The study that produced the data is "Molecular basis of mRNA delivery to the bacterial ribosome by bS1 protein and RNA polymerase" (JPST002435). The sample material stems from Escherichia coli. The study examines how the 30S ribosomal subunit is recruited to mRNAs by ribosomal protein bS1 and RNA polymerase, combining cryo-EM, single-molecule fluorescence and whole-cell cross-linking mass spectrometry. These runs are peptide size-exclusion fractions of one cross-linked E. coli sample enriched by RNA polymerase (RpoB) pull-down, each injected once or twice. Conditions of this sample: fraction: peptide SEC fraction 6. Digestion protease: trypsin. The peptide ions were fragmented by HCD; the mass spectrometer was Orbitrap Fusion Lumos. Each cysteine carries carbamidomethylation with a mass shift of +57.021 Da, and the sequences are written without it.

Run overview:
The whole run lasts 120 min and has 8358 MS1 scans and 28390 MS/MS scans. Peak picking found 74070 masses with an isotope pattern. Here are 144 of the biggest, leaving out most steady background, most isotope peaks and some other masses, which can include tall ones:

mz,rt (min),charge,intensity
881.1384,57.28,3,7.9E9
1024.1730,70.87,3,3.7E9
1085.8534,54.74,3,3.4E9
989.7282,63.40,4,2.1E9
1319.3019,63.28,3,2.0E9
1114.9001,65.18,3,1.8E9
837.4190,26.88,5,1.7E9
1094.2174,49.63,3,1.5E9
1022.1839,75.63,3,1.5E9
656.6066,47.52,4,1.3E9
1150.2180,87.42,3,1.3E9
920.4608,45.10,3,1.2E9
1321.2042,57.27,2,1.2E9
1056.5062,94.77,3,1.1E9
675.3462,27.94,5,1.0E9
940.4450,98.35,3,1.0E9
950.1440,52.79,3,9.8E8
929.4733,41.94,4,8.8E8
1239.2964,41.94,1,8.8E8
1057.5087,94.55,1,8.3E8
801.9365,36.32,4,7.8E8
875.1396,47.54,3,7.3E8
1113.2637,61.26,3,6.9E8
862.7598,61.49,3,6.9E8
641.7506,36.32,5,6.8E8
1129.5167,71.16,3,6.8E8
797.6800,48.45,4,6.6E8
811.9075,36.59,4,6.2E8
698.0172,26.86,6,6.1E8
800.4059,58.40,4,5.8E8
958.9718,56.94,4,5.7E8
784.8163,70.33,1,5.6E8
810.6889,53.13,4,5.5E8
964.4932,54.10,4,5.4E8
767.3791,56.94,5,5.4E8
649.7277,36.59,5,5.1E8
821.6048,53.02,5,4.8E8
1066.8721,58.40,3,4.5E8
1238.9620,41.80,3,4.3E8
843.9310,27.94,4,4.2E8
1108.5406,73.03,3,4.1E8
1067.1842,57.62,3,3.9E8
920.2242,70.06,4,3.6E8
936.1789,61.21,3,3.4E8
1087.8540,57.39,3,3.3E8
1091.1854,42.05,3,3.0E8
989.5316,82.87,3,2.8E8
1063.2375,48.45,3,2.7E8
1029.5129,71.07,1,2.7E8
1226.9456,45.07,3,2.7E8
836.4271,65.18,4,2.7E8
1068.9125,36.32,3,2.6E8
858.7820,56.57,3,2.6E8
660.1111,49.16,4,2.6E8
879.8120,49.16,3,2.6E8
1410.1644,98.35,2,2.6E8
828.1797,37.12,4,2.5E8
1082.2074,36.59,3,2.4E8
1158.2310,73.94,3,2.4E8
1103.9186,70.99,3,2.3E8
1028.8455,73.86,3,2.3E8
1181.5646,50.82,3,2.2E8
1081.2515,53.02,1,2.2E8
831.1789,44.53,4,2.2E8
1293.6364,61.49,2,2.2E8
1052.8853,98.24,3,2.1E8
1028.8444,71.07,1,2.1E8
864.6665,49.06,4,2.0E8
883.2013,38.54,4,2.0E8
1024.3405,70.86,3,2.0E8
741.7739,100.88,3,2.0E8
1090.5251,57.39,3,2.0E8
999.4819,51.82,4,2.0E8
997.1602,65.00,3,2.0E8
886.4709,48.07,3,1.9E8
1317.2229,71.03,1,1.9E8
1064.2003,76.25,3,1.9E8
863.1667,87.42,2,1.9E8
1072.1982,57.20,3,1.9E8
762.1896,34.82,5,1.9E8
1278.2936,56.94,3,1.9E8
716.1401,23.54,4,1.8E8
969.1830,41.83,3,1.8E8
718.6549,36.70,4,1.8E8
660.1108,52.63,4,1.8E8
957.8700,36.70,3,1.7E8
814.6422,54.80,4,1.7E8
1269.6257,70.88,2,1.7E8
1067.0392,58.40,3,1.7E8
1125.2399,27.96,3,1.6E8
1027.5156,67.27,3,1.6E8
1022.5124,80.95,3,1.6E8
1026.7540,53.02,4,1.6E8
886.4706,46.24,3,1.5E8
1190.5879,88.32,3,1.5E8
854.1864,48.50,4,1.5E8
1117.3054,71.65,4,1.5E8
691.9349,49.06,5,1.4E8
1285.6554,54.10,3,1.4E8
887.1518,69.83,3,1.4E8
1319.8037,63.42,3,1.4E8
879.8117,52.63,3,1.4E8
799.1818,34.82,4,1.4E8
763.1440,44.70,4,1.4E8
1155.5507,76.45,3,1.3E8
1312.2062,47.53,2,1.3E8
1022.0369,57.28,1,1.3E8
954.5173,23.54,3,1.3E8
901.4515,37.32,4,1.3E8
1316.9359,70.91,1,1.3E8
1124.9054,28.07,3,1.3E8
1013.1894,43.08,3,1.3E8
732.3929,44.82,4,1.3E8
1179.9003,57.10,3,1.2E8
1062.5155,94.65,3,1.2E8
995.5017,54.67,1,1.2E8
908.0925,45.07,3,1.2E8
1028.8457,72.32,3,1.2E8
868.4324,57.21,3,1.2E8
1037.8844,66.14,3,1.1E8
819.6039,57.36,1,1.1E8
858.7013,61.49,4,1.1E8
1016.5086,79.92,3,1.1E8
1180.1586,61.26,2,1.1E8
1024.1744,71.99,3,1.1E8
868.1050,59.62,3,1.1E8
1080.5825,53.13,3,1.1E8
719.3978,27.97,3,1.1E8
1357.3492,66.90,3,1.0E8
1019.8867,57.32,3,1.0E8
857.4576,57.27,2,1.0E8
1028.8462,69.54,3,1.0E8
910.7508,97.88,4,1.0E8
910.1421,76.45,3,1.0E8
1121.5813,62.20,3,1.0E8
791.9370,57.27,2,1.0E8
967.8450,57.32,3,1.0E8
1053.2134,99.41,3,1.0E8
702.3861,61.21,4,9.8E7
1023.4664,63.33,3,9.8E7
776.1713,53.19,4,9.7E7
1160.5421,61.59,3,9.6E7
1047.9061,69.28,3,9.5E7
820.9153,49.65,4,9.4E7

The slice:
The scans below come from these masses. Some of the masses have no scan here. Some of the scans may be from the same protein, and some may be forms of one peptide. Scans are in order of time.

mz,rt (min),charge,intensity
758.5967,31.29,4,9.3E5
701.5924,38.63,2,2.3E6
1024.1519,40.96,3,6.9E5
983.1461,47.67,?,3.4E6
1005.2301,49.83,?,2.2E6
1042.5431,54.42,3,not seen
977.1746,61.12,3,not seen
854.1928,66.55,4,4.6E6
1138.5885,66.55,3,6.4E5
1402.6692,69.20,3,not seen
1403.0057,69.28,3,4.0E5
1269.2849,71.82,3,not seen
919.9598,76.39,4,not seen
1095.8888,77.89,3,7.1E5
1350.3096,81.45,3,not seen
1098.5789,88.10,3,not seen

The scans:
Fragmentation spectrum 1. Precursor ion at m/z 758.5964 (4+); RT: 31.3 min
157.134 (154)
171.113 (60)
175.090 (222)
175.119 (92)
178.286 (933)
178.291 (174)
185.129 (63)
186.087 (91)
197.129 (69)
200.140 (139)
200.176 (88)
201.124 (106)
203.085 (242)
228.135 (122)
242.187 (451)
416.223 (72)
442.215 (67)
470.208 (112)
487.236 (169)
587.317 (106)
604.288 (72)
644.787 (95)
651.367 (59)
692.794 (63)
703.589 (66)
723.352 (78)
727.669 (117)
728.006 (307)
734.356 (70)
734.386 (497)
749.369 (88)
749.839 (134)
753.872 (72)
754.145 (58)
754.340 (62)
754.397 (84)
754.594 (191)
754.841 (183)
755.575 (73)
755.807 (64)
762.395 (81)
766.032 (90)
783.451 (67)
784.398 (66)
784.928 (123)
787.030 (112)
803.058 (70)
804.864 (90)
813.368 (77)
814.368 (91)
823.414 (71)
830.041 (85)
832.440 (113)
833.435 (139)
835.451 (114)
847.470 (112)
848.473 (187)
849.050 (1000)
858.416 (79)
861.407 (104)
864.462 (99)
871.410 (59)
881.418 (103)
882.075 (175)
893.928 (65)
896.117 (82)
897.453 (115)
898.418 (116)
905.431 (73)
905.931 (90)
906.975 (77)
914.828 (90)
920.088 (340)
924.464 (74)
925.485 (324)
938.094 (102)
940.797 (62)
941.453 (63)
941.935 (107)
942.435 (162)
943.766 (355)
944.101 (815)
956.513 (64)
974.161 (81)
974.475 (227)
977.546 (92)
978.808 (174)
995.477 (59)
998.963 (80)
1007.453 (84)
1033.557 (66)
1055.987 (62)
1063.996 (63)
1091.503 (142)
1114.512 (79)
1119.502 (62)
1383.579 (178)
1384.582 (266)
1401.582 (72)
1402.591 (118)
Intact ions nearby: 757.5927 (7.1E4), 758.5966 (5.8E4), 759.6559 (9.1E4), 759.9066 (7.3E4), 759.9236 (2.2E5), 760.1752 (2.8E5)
Ions assigned: 175.119 [y1+ +R], 762.395 [y8+], 974.475 [y10+ +PD], 898.418 [y17++], 941.935 [y18++ +S], 1007.453 [y19++ +M], 1063.996 [y20++ +L], 1114.512 [y21++ +T], 787.030 [y22+++ +M], 830.041 [y23+++ +E], 849.050 [y24+++ +G], 882.075 [y25+++ +V], 920.088 [y26+++ +N], 943.766 [y27+++ +A], 203.085 [b2+ +AM], 487.236 [b5+ +ANV], 470.208 [b5-NH3+], 175.090 [a2+], 754.340 [prec-NH3++++], 754.594 [prec-NH3++++ iso1], 754.841 [prec-NH3++++ iso2], 942.435 [y18++ iso1], 944.101 [y27+++ iso1]
Putative peptide: AMANVGEMTLMSHFAEAEHPDGISGAMAR [99%]

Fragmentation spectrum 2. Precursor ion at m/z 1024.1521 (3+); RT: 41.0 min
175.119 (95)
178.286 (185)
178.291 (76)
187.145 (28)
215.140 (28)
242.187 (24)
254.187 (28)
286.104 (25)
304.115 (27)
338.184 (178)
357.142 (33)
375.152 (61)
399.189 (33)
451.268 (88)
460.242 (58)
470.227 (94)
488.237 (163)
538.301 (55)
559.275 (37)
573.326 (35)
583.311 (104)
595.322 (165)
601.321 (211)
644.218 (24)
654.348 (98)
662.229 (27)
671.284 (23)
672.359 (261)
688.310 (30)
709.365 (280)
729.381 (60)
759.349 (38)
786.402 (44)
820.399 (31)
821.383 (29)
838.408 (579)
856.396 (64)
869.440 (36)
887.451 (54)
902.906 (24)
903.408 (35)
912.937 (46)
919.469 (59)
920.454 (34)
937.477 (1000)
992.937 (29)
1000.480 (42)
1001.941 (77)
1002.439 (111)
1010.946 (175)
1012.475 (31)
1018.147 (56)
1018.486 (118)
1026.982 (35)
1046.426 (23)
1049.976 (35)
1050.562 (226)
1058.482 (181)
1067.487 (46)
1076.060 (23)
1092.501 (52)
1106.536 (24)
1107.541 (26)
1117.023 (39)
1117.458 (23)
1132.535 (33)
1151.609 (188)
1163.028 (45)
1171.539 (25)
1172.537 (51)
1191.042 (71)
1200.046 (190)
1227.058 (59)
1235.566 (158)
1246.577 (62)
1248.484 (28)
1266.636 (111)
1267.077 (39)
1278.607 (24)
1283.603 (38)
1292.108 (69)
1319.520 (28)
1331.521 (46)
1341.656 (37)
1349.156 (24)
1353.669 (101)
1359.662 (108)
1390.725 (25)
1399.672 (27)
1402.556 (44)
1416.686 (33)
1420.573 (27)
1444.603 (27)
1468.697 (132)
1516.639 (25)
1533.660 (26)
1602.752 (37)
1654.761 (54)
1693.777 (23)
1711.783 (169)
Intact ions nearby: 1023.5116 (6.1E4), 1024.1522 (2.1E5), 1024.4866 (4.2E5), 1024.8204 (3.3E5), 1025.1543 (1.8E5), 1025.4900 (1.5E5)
Ions assigned: 175.119 [y1+ +R], 338.184 [y2+ +Y], 451.268 [y3+ +I], 538.301 [y4+ +S], 595.322 [y5+ +G], 709.365 [y6+ +N], 838.408 [y7+ +E], 937.477 [y8+ +V], 1050.562 [y9+ +I], 1151.609 [y10+ +T], 1266.636 [y11+ +D], 1353.669 [y12+ +S], 1468.697 [y13+ +D], 1654.761 [y15+ +GE], 1711.783 [y16+ +G], 856.396 [y16++], 912.937 [y17++ +L], 1026.982 [y19++ +NN], 1092.501 [y20++ +M], 1171.539 [y22++ +GT], 1200.046 [y23++ +G], 1235.566 [y24++ +A], 1292.108 [y25++ +L], 375.152 [b4+], 488.237 [b5+ +L], 601.321 [b6+ +L], 672.359 [b7+ +A], 729.381 [b8+ +G], 786.402 [b9+ +G], 887.451 [b10+ +T], 1018.486 [b11+ +M], 1132.535 [b12+ +N], 1246.577 [b13+ +N], 1359.662 [b14+ +L], 1416.686 [b15+ +G], 1602.752 [b17+ +GE], 820.399 [y7-H2O+], 821.383 [y7-NH3+], 919.469 [y8-H2O+], 920.454 [y8-NH3+], 460.242 [y8-H2O++], 1693.777 [y16-H2O+], 1163.028 [y22-NH3++], 1191.042 [y23-H2O++], 1227.058 [y24-NH3++], 1283.603 [y25-NH3++], 357.142 [b4-H2O+], 470.227 [b5-H2O+], 583.311 [b6-H2O+], 654.348 [b7-H2O+], 869.440 [b10-H2O+], 1000.480 [b11-H2O+], 1341.656 [b14-H2O+], 573.326 [a6+], 1018.147 [prec-H2O+++], 187.145 [internal-TL-CO], 215.140 [internal-TL], 286.104 [internal-SDT-H2O], 304.115 [internal-SDT]
Putative peptide: ASDTLLAGGTMNNLGGEDSDTIVENGSIYR [99%]

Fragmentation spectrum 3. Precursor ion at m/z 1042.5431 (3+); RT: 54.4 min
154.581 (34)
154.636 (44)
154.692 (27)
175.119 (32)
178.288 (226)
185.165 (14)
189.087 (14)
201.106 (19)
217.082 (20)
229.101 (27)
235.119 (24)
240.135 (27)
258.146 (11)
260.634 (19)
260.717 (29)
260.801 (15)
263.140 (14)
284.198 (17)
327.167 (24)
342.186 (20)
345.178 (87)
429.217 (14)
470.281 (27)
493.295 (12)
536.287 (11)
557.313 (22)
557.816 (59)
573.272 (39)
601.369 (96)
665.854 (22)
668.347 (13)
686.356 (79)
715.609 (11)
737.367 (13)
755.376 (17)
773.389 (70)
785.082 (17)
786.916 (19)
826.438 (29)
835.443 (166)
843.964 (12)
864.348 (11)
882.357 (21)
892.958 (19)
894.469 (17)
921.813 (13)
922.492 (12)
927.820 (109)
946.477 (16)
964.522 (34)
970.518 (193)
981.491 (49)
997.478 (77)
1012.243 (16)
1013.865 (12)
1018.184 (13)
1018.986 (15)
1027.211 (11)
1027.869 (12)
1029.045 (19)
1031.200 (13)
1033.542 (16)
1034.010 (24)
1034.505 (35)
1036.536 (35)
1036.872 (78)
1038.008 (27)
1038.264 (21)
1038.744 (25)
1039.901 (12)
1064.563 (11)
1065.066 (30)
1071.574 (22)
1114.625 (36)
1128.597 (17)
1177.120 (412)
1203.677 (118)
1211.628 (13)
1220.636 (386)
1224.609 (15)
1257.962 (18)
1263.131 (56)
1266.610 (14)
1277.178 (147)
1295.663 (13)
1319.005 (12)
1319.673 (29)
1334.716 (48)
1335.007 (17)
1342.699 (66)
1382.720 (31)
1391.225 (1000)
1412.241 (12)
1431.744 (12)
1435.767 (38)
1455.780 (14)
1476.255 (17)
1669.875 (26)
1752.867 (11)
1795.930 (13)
Ions assigned: 175.119 [y1+ +R], 601.369 [y5+], 493.295 [y8++ +RLD], 1114.625 [y9+ +E], 557.816 [y9++], 665.854 [y11++ +TD], 786.916 [y13++ +LE], 964.522 [y16++ +LEL], 1029.045 [y17++ +E], 1064.563 [y18++ +A], 1128.597 [y19++ +Q], 1177.120 [y20++ +P], 1220.636 [y21++ +S], 1277.178 [y22++ +L], 1342.699 [y23++ +M], 1391.225 [y24++ +P], 927.820 [y24+++], 970.518 [y25+++ +K], 217.082 [b2+ +SE], 345.178 [b3+ +K], 573.272 [b5+ +PM], 686.356 [b6+ +L], 773.389 [b7+ +S], 1795.930 [b16+], 1263.131 [b22++], 1476.255 [b26++], 1382.720 [y24-NH3++], 327.167 [b3-H2O+], 668.347 [b6-H2O+], 755.376 [b7-H2O+], 189.087 [a2+], 1036.536 [prec-H2O+++], 1036.872 [prec-NH3+++], 201.106 [internal-PM-CO], 229.101 [internal-PM], 240.135 [internal-EK-H2O], 258.146 [internal-EK], 342.186 [internal-PML], 429.217 [internal-PMLS], 470.281 [internal-KPML]
Putative peptide: SEKPMLSPQAELELLETDERLDALLER [99%]

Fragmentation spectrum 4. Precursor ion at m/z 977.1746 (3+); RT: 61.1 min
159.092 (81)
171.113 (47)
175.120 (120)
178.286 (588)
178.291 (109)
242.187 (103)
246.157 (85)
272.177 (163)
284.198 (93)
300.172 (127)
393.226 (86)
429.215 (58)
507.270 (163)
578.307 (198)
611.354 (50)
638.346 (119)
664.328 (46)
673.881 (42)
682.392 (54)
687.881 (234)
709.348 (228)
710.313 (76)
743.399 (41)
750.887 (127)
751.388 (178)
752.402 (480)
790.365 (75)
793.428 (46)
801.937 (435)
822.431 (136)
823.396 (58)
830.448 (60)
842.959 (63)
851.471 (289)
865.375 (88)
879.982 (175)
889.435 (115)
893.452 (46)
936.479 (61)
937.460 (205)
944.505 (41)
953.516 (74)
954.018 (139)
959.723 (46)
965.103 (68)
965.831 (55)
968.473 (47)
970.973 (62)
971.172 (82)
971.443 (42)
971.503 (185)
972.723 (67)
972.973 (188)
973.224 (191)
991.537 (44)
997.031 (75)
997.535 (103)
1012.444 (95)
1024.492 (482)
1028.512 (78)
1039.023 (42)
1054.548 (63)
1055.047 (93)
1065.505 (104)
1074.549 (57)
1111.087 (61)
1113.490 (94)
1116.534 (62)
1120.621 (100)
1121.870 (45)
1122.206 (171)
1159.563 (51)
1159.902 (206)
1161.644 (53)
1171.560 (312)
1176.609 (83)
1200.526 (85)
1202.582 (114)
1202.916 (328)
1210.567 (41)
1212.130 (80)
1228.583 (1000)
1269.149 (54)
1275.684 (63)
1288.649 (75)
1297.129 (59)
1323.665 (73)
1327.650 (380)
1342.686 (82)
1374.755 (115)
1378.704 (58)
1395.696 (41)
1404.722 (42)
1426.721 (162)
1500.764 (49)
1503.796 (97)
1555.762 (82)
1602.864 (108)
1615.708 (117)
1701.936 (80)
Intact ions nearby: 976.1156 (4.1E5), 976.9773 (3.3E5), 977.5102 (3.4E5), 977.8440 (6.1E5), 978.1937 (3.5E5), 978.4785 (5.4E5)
Ions assigned: 175.120 [y1+ +R], 246.157 [y2+ +A], 393.226 [y3+ +F], 507.270 [y4+ +N], 578.307 [y5+ +A], 709.348 [y6+ +M], 822.431 [y7+ +L], 937.460 [y8+ +D], 1024.492 [y9+ +S], 1171.560 [y10+ +F], 1228.583 [y11+ +G], 1327.650 [y12+ +V], 664.328 [y12++], 1426.721 [y13+ +V], 1555.762 [y14+ +E], 1323.665 [y25++], 171.113 [b2+ +VA], 284.198 [b3+ +L], 611.354 [b6+ +AQQ], 682.392 [b7+ +A], 991.537 [b10+ +TAH], 1161.644 [b12+ +LG], 1275.684 [b13+ +N], 638.346 [b13++], 1374.755 [b14+ +V], 687.881 [b14++], 1503.796 [b15+ +E], 752.402 [b15++], 1602.864 [b16+ +V], 801.937 [b16++], 1701.936 [b17+ +V], 851.471 [b17++], 879.982 [b18++ +G], 953.516 [b19++ +F], 997.031 [b20++ +S], 1054.548 [b21++ +D], 1111.087 [b22++ +L], 1176.609 [b23++ +M], 1212.130 [b24++ +A], 1269.149 [b25++ +N], 1342.686 [b26++ +F], 1210.567 [y11-H2O+], 743.399 [b15-H2O++], 793.428 [b16-NH3++], 842.959 [b17-NH3++], 944.505 [b19-H2O++], 971.172 [prec-H2O+++], 971.503 [prec-NH3+++], 954.018 [b19++ iso1], 997.535 [b20++ iso1], 1055.047 [b21++ iso1]
Putative peptide: VALAQQATAHLGNVEVVGFSDLMANFAR [99%]

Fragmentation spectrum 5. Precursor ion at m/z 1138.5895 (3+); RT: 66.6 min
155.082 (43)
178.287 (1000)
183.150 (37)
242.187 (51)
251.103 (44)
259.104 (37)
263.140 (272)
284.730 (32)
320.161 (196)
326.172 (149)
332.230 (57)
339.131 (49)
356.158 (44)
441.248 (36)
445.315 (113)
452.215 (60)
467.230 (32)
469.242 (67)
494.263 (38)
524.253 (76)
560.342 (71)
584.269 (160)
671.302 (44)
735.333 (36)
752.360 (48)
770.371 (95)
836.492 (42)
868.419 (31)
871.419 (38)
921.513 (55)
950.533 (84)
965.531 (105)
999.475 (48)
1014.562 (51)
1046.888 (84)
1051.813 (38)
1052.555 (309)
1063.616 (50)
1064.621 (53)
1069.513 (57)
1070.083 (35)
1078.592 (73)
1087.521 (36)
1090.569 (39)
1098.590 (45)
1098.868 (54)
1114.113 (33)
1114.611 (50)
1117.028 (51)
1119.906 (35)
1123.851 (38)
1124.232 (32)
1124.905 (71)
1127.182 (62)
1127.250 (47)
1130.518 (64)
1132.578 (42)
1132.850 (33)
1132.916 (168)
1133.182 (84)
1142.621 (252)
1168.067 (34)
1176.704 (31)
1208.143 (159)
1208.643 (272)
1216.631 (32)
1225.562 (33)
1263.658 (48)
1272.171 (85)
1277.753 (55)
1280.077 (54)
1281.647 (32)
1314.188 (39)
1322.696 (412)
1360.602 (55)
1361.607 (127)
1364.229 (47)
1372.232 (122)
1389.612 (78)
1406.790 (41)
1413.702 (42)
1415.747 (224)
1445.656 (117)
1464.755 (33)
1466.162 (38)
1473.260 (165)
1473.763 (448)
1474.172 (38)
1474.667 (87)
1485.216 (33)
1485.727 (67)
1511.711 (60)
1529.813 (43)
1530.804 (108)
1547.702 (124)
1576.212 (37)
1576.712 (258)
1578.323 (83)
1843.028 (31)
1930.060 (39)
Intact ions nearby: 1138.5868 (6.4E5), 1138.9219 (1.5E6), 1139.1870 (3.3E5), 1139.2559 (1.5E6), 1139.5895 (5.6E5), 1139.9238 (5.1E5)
Ions assigned: 332.230 [y3+ +GKK], 445.315 [y4+ +I], 560.342 [y5+ +D], 836.492 [y7+ +YI], 950.533 [y8+ +N], 1063.616 [y9+ +L], 1176.704 [y10+ +I], 1277.753 [y11+ +T], 1406.790 [y12+ +E], 921.513 [y16++], 1014.562 [y18++ +VS], 1078.592 [y19++ +Q], 1114.113 [y20++ +A], 1142.621 [y21++ +G], 1208.143 [y22++ +M], 1272.171 [y23++ +Q], 1322.696 [y24++ +T], 1372.232 [y25++ +V], 1415.747 [y26++ +S], 1473.260 [y27++ +D], 1529.813 [y28++ +L], 1578.323 [y29++ +P], 1052.555 [y29+++], 1090.569 [y30+++ +N], 259.104 [b3+ +SGN], 356.158 [b4+ +P], 469.242 [b5+ +L], 584.269 [b6+ +D], 671.302 [b7+ +S], 770.371 [b8+ +V], 871.419 [b9+ +T], 999.475 [b10+ +Q], 1130.518 [b11+ +M], 1485.216 [b28++], 1070.083 [y19-NH3++], 1263.658 [y23-NH3++], 1314.188 [y24-NH3++], 1464.755 [y27-NH3++], 339.131 [b4-NH3+], 452.215 [b5-NH3+], 752.360 [b8-H2O+], 441.248 [a5+], 1132.578 [prec-H2O+++], 1132.916 [prec-NH3+++], 326.172 [internal-PLD], 1064.621 [y9+ iso1], 1114.611 [y20++ iso1], 1208.643 [y22++ iso1], 1473.763 [y27++ iso1], 1485.727 [b28++ iso1]
Putative peptide: SGNPLDSVTQMGAQVSHGQLETILNYIDIGKK [99%]

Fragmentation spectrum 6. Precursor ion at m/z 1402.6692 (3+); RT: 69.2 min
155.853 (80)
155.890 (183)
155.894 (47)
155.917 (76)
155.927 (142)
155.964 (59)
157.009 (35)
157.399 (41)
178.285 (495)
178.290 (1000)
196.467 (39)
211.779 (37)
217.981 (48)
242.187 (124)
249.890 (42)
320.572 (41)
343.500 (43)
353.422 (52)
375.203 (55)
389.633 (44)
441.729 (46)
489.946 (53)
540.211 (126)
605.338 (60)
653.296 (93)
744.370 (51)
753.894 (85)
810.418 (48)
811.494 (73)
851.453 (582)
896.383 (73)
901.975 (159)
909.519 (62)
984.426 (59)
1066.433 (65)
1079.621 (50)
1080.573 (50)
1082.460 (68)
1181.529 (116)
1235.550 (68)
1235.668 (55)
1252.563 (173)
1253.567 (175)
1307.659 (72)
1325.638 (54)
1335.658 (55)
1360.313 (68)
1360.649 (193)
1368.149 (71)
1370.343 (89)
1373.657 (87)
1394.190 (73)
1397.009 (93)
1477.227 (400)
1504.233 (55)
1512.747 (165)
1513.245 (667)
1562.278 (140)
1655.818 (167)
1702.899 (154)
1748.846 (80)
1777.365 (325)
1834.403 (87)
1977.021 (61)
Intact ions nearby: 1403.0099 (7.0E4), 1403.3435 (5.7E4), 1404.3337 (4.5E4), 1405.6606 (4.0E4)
Ions assigned: 605.338 [y6+], 851.453 [y16++], 901.975 [y17++ +T], 1307.659 [y23++], 1513.245 [y28++], 1655.818 [y30++ +WV], 1748.846 [y32++ +GE], 1777.365 [y33++ +G], 540.211 [b4+], 653.296 [b5+ +I], 896.383 [b8+ +GGE], 1082.460 [b9+ +W], 1181.529 [b10+ +V], 1252.563 [b11+ +A], 1504.233 [y28-H2O++], 1235.550 [b11-NH3+], 1397.009 [prec-NH3+++], 375.203 [internal-NFI], 1253.567 [b11+ iso1]
Putative peptide: YDNFIGGEWVAPADGEYYQN[Deamidated]LTPVTGQLLCEVASSGKR [30%]; or YDNFIGGEWVAPADGEYYQNLTPVTGQLLCEVASSGKR as its M+1 isotope [20%]; or YDNFIGGEWVAPADGEYYQ[Deamidated]NLTPVTGQLLCEVASSGKR [10%]

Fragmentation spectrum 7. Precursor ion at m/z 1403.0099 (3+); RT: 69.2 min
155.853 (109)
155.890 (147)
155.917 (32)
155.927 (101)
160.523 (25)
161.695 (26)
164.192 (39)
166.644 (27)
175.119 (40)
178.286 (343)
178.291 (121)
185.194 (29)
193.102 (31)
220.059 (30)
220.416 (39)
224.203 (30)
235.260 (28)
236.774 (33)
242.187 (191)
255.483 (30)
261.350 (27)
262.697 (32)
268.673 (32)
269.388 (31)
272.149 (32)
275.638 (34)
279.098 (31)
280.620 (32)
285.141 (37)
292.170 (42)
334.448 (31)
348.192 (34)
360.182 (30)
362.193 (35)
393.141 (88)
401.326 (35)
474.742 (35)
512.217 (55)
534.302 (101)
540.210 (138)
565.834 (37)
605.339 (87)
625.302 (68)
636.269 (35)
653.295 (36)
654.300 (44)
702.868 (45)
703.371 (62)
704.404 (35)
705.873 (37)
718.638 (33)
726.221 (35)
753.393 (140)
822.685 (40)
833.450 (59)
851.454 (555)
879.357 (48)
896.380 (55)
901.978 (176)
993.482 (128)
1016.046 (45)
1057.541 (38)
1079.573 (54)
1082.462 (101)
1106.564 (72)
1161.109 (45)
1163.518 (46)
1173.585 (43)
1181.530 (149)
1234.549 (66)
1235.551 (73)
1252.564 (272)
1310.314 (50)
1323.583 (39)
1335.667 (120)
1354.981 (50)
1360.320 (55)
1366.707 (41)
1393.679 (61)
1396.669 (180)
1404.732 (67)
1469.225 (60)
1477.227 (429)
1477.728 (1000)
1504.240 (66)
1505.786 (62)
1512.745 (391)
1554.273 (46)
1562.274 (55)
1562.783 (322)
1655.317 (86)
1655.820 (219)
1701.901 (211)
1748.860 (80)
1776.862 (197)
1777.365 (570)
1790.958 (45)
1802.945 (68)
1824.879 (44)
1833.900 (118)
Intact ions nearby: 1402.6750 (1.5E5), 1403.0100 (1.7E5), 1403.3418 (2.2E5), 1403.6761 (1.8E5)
Ions assigned: 175.119 [y1+ +R], 534.302 [y5+], 605.339 [y6+ +A], 704.404 [y7+ +V], 833.450 [y8+ +E], 993.482 [y9+ +C], 1106.564 [y10+ +L], 1404.732 [y13+ +GQL], 702.868 [y13++], 1505.786 [y14+ +T], 753.393 [y14++], 1701.901 [y16+ +PV], 851.454 [y16++], 1802.945 [y17+ +T], 901.978 [y17++], 1079.573 [y20++ +QNL], 1161.109 [y21++ +Y], 1335.667 [y24++ +GEY], 1477.227 [y27++ +PAD], 1512.745 [y28++ +A], 1562.274 [y29++ +V], 1655.317 [y30++ +W], 1776.862 [y33++ +GGE], 279.098 [b2+ +YD], 393.141 [b3+ +N], 540.210 [b4+ +F], 653.295 [b5+ +I], 896.380 [b8+ +GGE], 1082.462 [b9+ +W], 1181.530 [b10+ +V], 1252.564 [b11+ +A], 1504.240 [y28-NH3++], 1824.879 [y34-NH3++], 636.269 [b5-NH3+], 879.357 [b8-NH3+], 1163.518 [b10-H2O+], 1234.549 [b11-H2O+], 1235.551 [b11-NH3+], 512.217 [a4+], 625.302 [a5+], 1396.669 [prec-NH3+++], 654.300 [b5+ iso1], 703.371 [y13++ iso1], 1477.728 [y27++ iso1], 1562.783 [y29++ iso1], 1655.820 [y30++ iso1], 1777.365 [y33++ iso1]
Putative peptide: YDNFIGGEWVAPADGEYYQNLTPVTGQLLCEVASSGKR as its M+2 isotope [99%]

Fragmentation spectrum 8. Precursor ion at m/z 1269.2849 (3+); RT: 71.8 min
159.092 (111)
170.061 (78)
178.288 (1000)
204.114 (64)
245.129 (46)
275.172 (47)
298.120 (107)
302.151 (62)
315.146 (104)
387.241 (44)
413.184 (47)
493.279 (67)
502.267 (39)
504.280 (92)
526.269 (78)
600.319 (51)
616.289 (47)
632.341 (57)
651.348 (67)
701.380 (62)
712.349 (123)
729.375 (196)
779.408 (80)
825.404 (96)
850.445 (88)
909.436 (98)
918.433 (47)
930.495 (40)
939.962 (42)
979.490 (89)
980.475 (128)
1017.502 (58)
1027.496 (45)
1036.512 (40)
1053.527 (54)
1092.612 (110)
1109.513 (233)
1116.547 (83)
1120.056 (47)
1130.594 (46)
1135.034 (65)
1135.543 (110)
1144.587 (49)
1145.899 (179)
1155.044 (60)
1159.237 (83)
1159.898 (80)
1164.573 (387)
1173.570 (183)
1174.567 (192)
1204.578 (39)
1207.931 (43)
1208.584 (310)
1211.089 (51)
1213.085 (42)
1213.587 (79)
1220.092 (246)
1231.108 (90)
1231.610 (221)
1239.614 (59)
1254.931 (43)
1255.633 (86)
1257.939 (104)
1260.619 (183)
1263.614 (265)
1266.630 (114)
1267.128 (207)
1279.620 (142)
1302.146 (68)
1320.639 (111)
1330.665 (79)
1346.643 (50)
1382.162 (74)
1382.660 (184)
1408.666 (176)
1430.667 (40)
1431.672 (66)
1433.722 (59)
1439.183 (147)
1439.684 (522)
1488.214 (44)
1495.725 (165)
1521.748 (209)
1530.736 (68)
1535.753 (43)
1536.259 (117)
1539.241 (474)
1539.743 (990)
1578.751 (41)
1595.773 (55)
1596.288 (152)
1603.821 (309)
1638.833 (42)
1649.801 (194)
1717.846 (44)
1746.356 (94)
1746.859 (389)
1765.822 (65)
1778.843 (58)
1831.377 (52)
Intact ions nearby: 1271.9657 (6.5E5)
Ions assigned: 275.172 [y2+ +QK], 504.280 [y5+ +TGA], 651.348 [y6+ +F], 779.408 [y8+ +GA], 850.445 [y9+ +A], 979.490 [y10+ +E], 1116.547 [y11+ +H], 1173.570 [y12+ +G], 1320.639 [y13+ +F], 1433.722 [y14+ +L], 1649.801 [y16+ +SE], 825.404 [y16++], 1174.567 [y22++], 1231.108 [y23++ +L], 1266.630 [y24++ +A], 1302.146 [y25++ +A], 1382.162 [y26++ +C], 1439.183 [y27++ +N], 1495.725 [y28++ +L], 1539.241 [y29++ +S], 1595.773 [y30++ +I], 1717.846 [y32++ +PF], 1746.356 [y33++ +G], 1164.573 [y33+++], 315.146 [b2+ +WQ], 616.289 [b5+ +GPF], 729.375 [b6+ +I], 1430.667 [y27-NH3++], 1530.736 [y29-NH3++], 298.120 [b2-NH3+], 712.349 [b6-NH3+], 701.380 [a6+], 1263.614 [prec-NH3+++], 302.151 [internal-GPF], 159.092 [Imm-W], 1231.610 [y23++ iso1], 1267.128 [y24++ iso1], 1382.660 [y26++ iso1], 1539.743 [y29++ iso1], 1596.288 [y30++ iso1]
Putative peptide: WQGPFISLNCAALNENLLDSELFGHEAGAFTGAQK [99%]

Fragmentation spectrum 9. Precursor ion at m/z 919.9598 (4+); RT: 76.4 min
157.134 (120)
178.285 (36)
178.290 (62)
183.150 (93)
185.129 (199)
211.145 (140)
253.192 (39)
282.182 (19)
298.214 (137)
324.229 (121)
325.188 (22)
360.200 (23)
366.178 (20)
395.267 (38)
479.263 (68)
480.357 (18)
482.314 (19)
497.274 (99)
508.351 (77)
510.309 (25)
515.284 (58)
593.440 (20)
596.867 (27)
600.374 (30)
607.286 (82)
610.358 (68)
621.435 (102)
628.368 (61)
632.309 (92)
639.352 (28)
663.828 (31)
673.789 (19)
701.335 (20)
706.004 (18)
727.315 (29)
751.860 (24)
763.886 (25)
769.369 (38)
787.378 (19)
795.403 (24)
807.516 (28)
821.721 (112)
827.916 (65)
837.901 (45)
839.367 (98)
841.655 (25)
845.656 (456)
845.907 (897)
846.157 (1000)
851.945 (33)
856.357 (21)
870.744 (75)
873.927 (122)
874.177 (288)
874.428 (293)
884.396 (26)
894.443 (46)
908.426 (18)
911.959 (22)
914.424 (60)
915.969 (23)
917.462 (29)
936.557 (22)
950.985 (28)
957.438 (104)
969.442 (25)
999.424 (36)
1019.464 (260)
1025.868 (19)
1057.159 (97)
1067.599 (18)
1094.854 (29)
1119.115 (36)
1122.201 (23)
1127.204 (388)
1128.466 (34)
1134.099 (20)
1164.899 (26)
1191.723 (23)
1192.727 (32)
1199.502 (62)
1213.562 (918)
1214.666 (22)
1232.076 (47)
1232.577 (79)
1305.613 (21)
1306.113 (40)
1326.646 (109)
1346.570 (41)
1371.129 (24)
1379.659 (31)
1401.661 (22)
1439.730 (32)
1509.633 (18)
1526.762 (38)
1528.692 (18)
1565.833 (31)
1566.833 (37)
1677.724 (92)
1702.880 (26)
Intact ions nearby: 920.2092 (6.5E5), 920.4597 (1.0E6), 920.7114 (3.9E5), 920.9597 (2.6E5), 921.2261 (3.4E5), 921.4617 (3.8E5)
Ions assigned: 632.309 [y5+], 769.369 [y6+ +H], 884.396 [y7+ +D], 999.424 [y8+ +D], 1128.466 [y9+ +E], 1199.502 [y10+ +A], 1346.570 [y11+ +F], 673.789 [y11++], 1509.633 [y12+ +Y], 1677.724 [y14+ +PA], 839.367 [y14++], 1232.076 [y21++], 821.721 [y21+++], 1305.613 [y22++ +F], 870.744 [y22+++], 1371.129 [y23++ +M], 914.424 [y23+++], 957.438 [y24+++ +E], 1528.692 [y25++ +W], 1019.464 [y25+++], 1057.159 [y26+++ +L], 1094.854 [y27+++ +L], 1127.204 [y28+++ +P], 845.656 [y28++++], 1164.899 [y29+++ +L], 873.927 [y29++++], 185.129 [b2+ +AL], 298.214 [b3+ +L], 395.267 [b4+ +P], 508.351 [b5+ +L], 621.435 [b6+ +L], 807.516 [b7+ +W], 936.557 [b8+ +E], 1067.599 [b9+ +M], 1214.666 [b10+ +F], 157.134 [a2+], 480.357 [a5+], 593.440 [a6+], 282.182 [internal-LPA], 324.229 [internal-LLP], 325.188 [internal-PNL], 510.309 [internal-PLLW], 639.352 [internal-PLLWE], 845.907 [y28++++ iso1], 846.157 [y28++++ iso2], 874.177 [y29++++ iso1], 874.428 [y29++++ iso2], 1232.577 [y21++ iso1], 1306.113 [y22++ iso1]
Putative peptide: ALLPLLWEMFPNHPNLLPAYFAEDDHPQMEK [99%]

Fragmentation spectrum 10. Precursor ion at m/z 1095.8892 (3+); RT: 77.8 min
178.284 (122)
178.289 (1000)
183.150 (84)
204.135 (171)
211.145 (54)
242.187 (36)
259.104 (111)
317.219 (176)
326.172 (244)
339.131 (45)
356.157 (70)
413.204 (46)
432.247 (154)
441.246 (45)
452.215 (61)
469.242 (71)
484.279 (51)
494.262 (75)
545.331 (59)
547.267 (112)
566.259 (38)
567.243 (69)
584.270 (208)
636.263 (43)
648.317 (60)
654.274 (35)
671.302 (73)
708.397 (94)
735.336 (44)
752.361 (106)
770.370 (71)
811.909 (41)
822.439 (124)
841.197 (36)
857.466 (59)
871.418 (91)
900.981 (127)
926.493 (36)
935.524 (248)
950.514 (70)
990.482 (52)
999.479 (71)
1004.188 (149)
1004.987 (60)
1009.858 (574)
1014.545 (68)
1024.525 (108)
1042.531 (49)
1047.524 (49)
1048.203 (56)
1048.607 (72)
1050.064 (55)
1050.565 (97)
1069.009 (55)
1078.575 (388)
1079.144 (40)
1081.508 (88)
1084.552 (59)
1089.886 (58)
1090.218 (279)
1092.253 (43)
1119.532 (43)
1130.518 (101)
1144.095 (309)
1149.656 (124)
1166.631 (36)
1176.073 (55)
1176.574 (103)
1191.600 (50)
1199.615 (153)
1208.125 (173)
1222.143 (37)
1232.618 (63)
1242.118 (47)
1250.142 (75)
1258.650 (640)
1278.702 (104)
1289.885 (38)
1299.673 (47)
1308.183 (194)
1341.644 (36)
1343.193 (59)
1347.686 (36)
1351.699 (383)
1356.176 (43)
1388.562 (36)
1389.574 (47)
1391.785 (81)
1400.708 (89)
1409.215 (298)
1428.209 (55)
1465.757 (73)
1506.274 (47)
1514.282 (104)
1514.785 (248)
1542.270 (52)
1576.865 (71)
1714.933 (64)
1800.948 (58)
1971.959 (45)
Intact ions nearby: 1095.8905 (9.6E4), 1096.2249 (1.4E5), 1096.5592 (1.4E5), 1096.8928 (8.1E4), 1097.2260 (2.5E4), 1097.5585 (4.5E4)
Against scan 5, the neutral mass is about 128.10 Da lighter. Recurring here: scan 5's b4+, b5+, b6+, b7+, b8+, b9+, b10+ and b11+. Moved by the same mass: that scan's y3+ to 204.135 (y2+ here), y4+ to 317.219 (y3+ here), y5+ to 432.247 (y4+ here), y7+ to 708.397 (y6+ here), y8+ to 822.439 (y7+ here).
Ions assigned: 204.135 [y2+ +GK], 317.219 [y3+ +I], 432.247 [y4+ +D], 545.331 [y5+ +I], 708.397 [y6+ +Y], 822.439 [y7+ +N], 935.524 [y8+ +L], 1048.607 [y9+ +I], 1149.656 [y10+ +T], 1278.702 [y11+ +E], 1391.785 [y12+ +L], 1576.865 [y14+ +GQ], 857.466 [y15++ +H], 1800.948 [y16+ +S], 900.981 [y16++], 950.514 [y17++ +V], 1014.545 [y18++ +Q], 1050.064 [y19++ +A], 1078.575 [y20++ +G], 1144.095 [y21++ +M], 1208.125 [y22++ +Q], 1258.650 [y23++ +T], 1308.183 [y24++ +V], 1351.699 [y25++ +S], 1409.215 [y26++ +D], 1465.757 [y27++ +L], 1514.282 [y28++ +P], 1009.858 [y28+++], 259.104 [b3+ +SGN], 356.157 [b4+ +P], 469.242 [b5+ +L], 584.270 [b6+ +D], 671.302 [b7+ +S], 770.370 [b8+ +V], 871.418 [b9+ +T], 999.479 [b10+ +Q], 1130.518 [b11+ +M], 1069.009 [b21++], 1119.532 [b22++ +T], 1176.073 [b23++ +I], 1232.618 [b24++ +L], 1199.615 [y22-NH3++], 1250.142 [y23-NH3++], 1299.673 [y24-NH3++], 1343.193 [y25-NH3++], 1400.708 [y26-NH3++], 339.131 [b4-NH3+], 452.215 [b5-NH3+], 566.259 [b6-H2O+], 567.243 [b6-NH3+], 654.274 [b7-NH3+], 752.361 [b8-H2O+], 441.246 [a5+], 1089.886 [prec-H2O+++], 1090.218 [prec-NH3+++], 183.150 [internal-PL-CO], 211.145 [internal-PL], 326.172 [internal-PLD], 413.204 [internal-PLDS], 1050.565 [y19++ iso1], 1176.574 [b23++ iso1], 1514.785 [y28++ iso1]
Putative peptide: SGNPLDSVTQMGAQVSHGQLETILNYIDIGK [99%]

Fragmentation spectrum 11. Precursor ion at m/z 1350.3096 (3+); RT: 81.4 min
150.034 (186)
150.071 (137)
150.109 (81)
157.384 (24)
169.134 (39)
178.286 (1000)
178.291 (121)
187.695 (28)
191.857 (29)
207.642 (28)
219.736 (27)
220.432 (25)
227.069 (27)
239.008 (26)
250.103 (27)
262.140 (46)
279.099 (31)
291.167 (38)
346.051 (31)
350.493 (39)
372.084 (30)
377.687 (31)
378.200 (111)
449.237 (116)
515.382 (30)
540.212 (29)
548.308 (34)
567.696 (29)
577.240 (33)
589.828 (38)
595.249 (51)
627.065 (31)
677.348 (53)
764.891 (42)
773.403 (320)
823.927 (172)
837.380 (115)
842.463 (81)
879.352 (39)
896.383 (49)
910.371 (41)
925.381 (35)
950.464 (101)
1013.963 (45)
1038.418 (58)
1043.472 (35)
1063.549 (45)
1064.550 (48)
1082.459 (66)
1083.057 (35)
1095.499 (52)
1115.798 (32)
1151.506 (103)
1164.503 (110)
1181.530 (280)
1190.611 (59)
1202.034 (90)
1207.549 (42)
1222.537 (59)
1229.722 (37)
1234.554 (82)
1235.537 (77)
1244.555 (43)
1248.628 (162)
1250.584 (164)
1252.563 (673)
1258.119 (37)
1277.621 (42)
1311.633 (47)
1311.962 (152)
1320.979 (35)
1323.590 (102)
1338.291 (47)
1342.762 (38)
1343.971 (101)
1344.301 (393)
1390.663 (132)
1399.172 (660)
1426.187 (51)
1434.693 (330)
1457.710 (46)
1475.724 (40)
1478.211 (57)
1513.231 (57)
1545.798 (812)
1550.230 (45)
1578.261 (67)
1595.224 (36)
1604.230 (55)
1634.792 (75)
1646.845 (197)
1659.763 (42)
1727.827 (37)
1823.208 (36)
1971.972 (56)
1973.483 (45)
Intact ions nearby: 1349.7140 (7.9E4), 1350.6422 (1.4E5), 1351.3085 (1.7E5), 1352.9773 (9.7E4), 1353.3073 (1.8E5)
Ions assigned: 291.167 [y3+ +SGK], 378.200 [y4+ +S], 449.237 [y5+ +A], 548.308 [y6+ +V], 677.348 [y7+ +E], 837.380 [y8+ +C], 950.464 [y9+ +L], 1063.549 [y10+ +L], 1248.628 [y12+ +GQ], 1545.798 [y15+ +PVT], 773.403 [y15++], 1646.845 [y16+ +T], 823.927 [y16++], 1083.057 [y20++], 1399.172 [y26++], 1434.693 [y27++ +A], 279.099 [b2+ +YD], 540.212 [b4+ +NF], 896.383 [b8+], 1082.459 [b9+ +W], 1181.530 [b10+ +V], 1252.563 [b11+ +A], 764.891 [y15-NH3++], 1390.663 [y26-NH3++], 1426.187 [y27-NH3++], 1475.724 [y28-NH3++], 879.352 [b8-NH3+], 1164.503 [b10-NH3+], 1234.554 [b11-H2O+], 1235.537 [b11-NH3+], 1344.301 [prec-H2O+++], 1064.550 [y10+ iso1]
Putative peptide: YDNFIGGEWVAPADGEYYQNLTPVTGQLLCEVASSGK [99%]

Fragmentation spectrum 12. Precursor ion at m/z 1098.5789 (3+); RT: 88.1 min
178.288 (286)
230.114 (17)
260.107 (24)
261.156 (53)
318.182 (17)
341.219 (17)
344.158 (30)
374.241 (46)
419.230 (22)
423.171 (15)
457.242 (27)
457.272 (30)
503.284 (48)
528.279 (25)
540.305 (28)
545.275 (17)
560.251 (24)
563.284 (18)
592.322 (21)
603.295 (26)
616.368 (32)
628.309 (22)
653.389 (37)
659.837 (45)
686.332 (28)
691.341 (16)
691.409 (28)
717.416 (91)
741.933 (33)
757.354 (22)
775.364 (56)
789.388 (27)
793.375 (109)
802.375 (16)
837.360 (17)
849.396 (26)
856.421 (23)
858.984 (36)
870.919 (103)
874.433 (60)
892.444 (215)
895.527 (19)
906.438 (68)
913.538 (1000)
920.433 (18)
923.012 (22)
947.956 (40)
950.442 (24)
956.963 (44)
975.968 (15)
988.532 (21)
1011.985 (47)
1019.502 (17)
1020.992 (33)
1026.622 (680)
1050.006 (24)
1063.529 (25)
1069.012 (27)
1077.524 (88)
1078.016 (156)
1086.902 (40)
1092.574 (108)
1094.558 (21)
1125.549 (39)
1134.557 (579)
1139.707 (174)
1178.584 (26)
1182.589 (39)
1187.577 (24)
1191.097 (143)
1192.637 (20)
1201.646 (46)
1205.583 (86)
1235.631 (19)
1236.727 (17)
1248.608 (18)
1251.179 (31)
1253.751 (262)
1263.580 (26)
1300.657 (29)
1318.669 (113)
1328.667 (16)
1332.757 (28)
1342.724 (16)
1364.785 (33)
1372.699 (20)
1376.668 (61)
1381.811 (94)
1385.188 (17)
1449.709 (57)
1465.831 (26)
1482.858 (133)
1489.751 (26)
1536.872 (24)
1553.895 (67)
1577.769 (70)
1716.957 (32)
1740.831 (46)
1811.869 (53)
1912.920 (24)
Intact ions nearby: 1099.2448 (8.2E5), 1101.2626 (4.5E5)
Ions assigned: 261.156 [y3+ +GGK], 374.241 [y4+ +L], 503.284 [y5+ +E], 616.368 [y6+ +L], 717.416 [y7+ +T], 913.538 [y9+ +PV], 457.272 [y9++], 1026.622 [y10+ +I], 1139.707 [y11+ +I], 1253.751 [y12+ +N], 1381.811 [y13+ +Q], 691.409 [y13++], 1482.858 [y14+ +T], 741.933 [y14++], 1553.895 [y15+ +A], 1716.957 [y16+ +Y], 858.984 [y16++], 923.012 [y17++ +Q], 988.532 [y18++ +M], 1201.646 [y22++], 1251.179 [y23++ +V], 318.182 [b3+ +VAF], 419.230 [b4+ +T], 563.284 [b6+ +GS], 793.375 [b8+ +TE], 892.444 [b9+ +V], 1077.524 [b11+ +GQ], 1205.583 [b12+ +Q], 1318.669 [b13+ +I], 1449.709 [b14+ +M], 1577.769 [b15+ +Q], 1740.831 [b16+ +Y], 1811.869 [b17+ +A], 1912.920 [b18+ +T], 895.527 [y9-H2O+], 1236.727 [y12-NH3+], 1364.785 [y13-NH3+], 1465.831 [y14-NH3+], 1536.872 [y15-NH3+], 1192.637 [y22-H2O++], 545.275 [b6-H2O+], 775.364 [b8-H2O+], 874.433 [b9-H2O+], 1187.577 [b12-H2O+], 1300.657 [b13-H2O+], 1092.574 [prec-H2O+++], 230.114 [internal-TQ], 260.107 [internal-MQ], 341.219 [internal-NII], 344.158 [internal-TQN], 423.171 [internal-MQY], 457.242 [internal-TQNI], 540.305 [internal-PVTLE], 653.389 [internal-PVTLEL]
Putative peptide: VAFTGSTEVGQQIMQYATQNIIPVTLELGGK [99%]

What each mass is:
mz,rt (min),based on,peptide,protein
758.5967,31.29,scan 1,AMANVGEMTLMSHFAEAEHPDGISGAMAR,dadX
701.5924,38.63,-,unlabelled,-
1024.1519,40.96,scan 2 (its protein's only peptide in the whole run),ASDTLLAGGTMNNLGGEDSDTIVENGSIYR,ydhQ (rests on one peptide)
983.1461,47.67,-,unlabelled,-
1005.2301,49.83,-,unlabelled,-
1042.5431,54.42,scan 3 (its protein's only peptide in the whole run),SEKPMLSPQAELELLETDERLDALLER,yihI (rests on one peptide)
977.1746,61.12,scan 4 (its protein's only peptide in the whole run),VALAQQATAHLGNVEVVGFSDLMANFAR,coaD (rests on one peptide)
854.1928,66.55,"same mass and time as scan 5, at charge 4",SGNPLDSVTQMGAQVSHGQLETILNYIDIGKK,aldB
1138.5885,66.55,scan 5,SGNPLDSVTQMGAQVSHGQLETILNYIDIGKK,aldB
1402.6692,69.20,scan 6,YDNFIGGEWVAPADGEYYQN[Deamidated]LTPVTGQLLCEVASSGKR (only a guess),"aldB, if the peptide is right"
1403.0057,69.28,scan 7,YDNFIGGEWVAPADGEYYQNLTPVTGQLLCEVASSGKR as its M+2 isotope,aldB
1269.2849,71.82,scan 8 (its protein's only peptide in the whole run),WQGPFISLNCAALNENLLDSELFGHEAGAFTGAQK,pspF (rests on one peptide)
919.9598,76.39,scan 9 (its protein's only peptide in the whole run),ALLPLLWEMFPNHPNLLPAYFAEDDHPQMEK,ygiC (rests on one peptide)
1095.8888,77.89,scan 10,SGNPLDSVTQMGAQVSHGQLETILNYIDIGK,aldB
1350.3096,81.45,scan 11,YDNFIGGEWVAPADGEYYQNLTPVTGQLLCEVASSGK,aldB
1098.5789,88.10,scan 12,VAFTGSTEVGQQIMQYATQNIIPVTLELGGK,aldB

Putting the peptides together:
- Scans 5, 7, 10, 11 and 12: 5 peptides of Aldehyde dehydrogenase B (aldB, P37685). These scans cover residues 25-62, 242-272 and 336-367 of its 512 residues. Scan 6 may belong here too.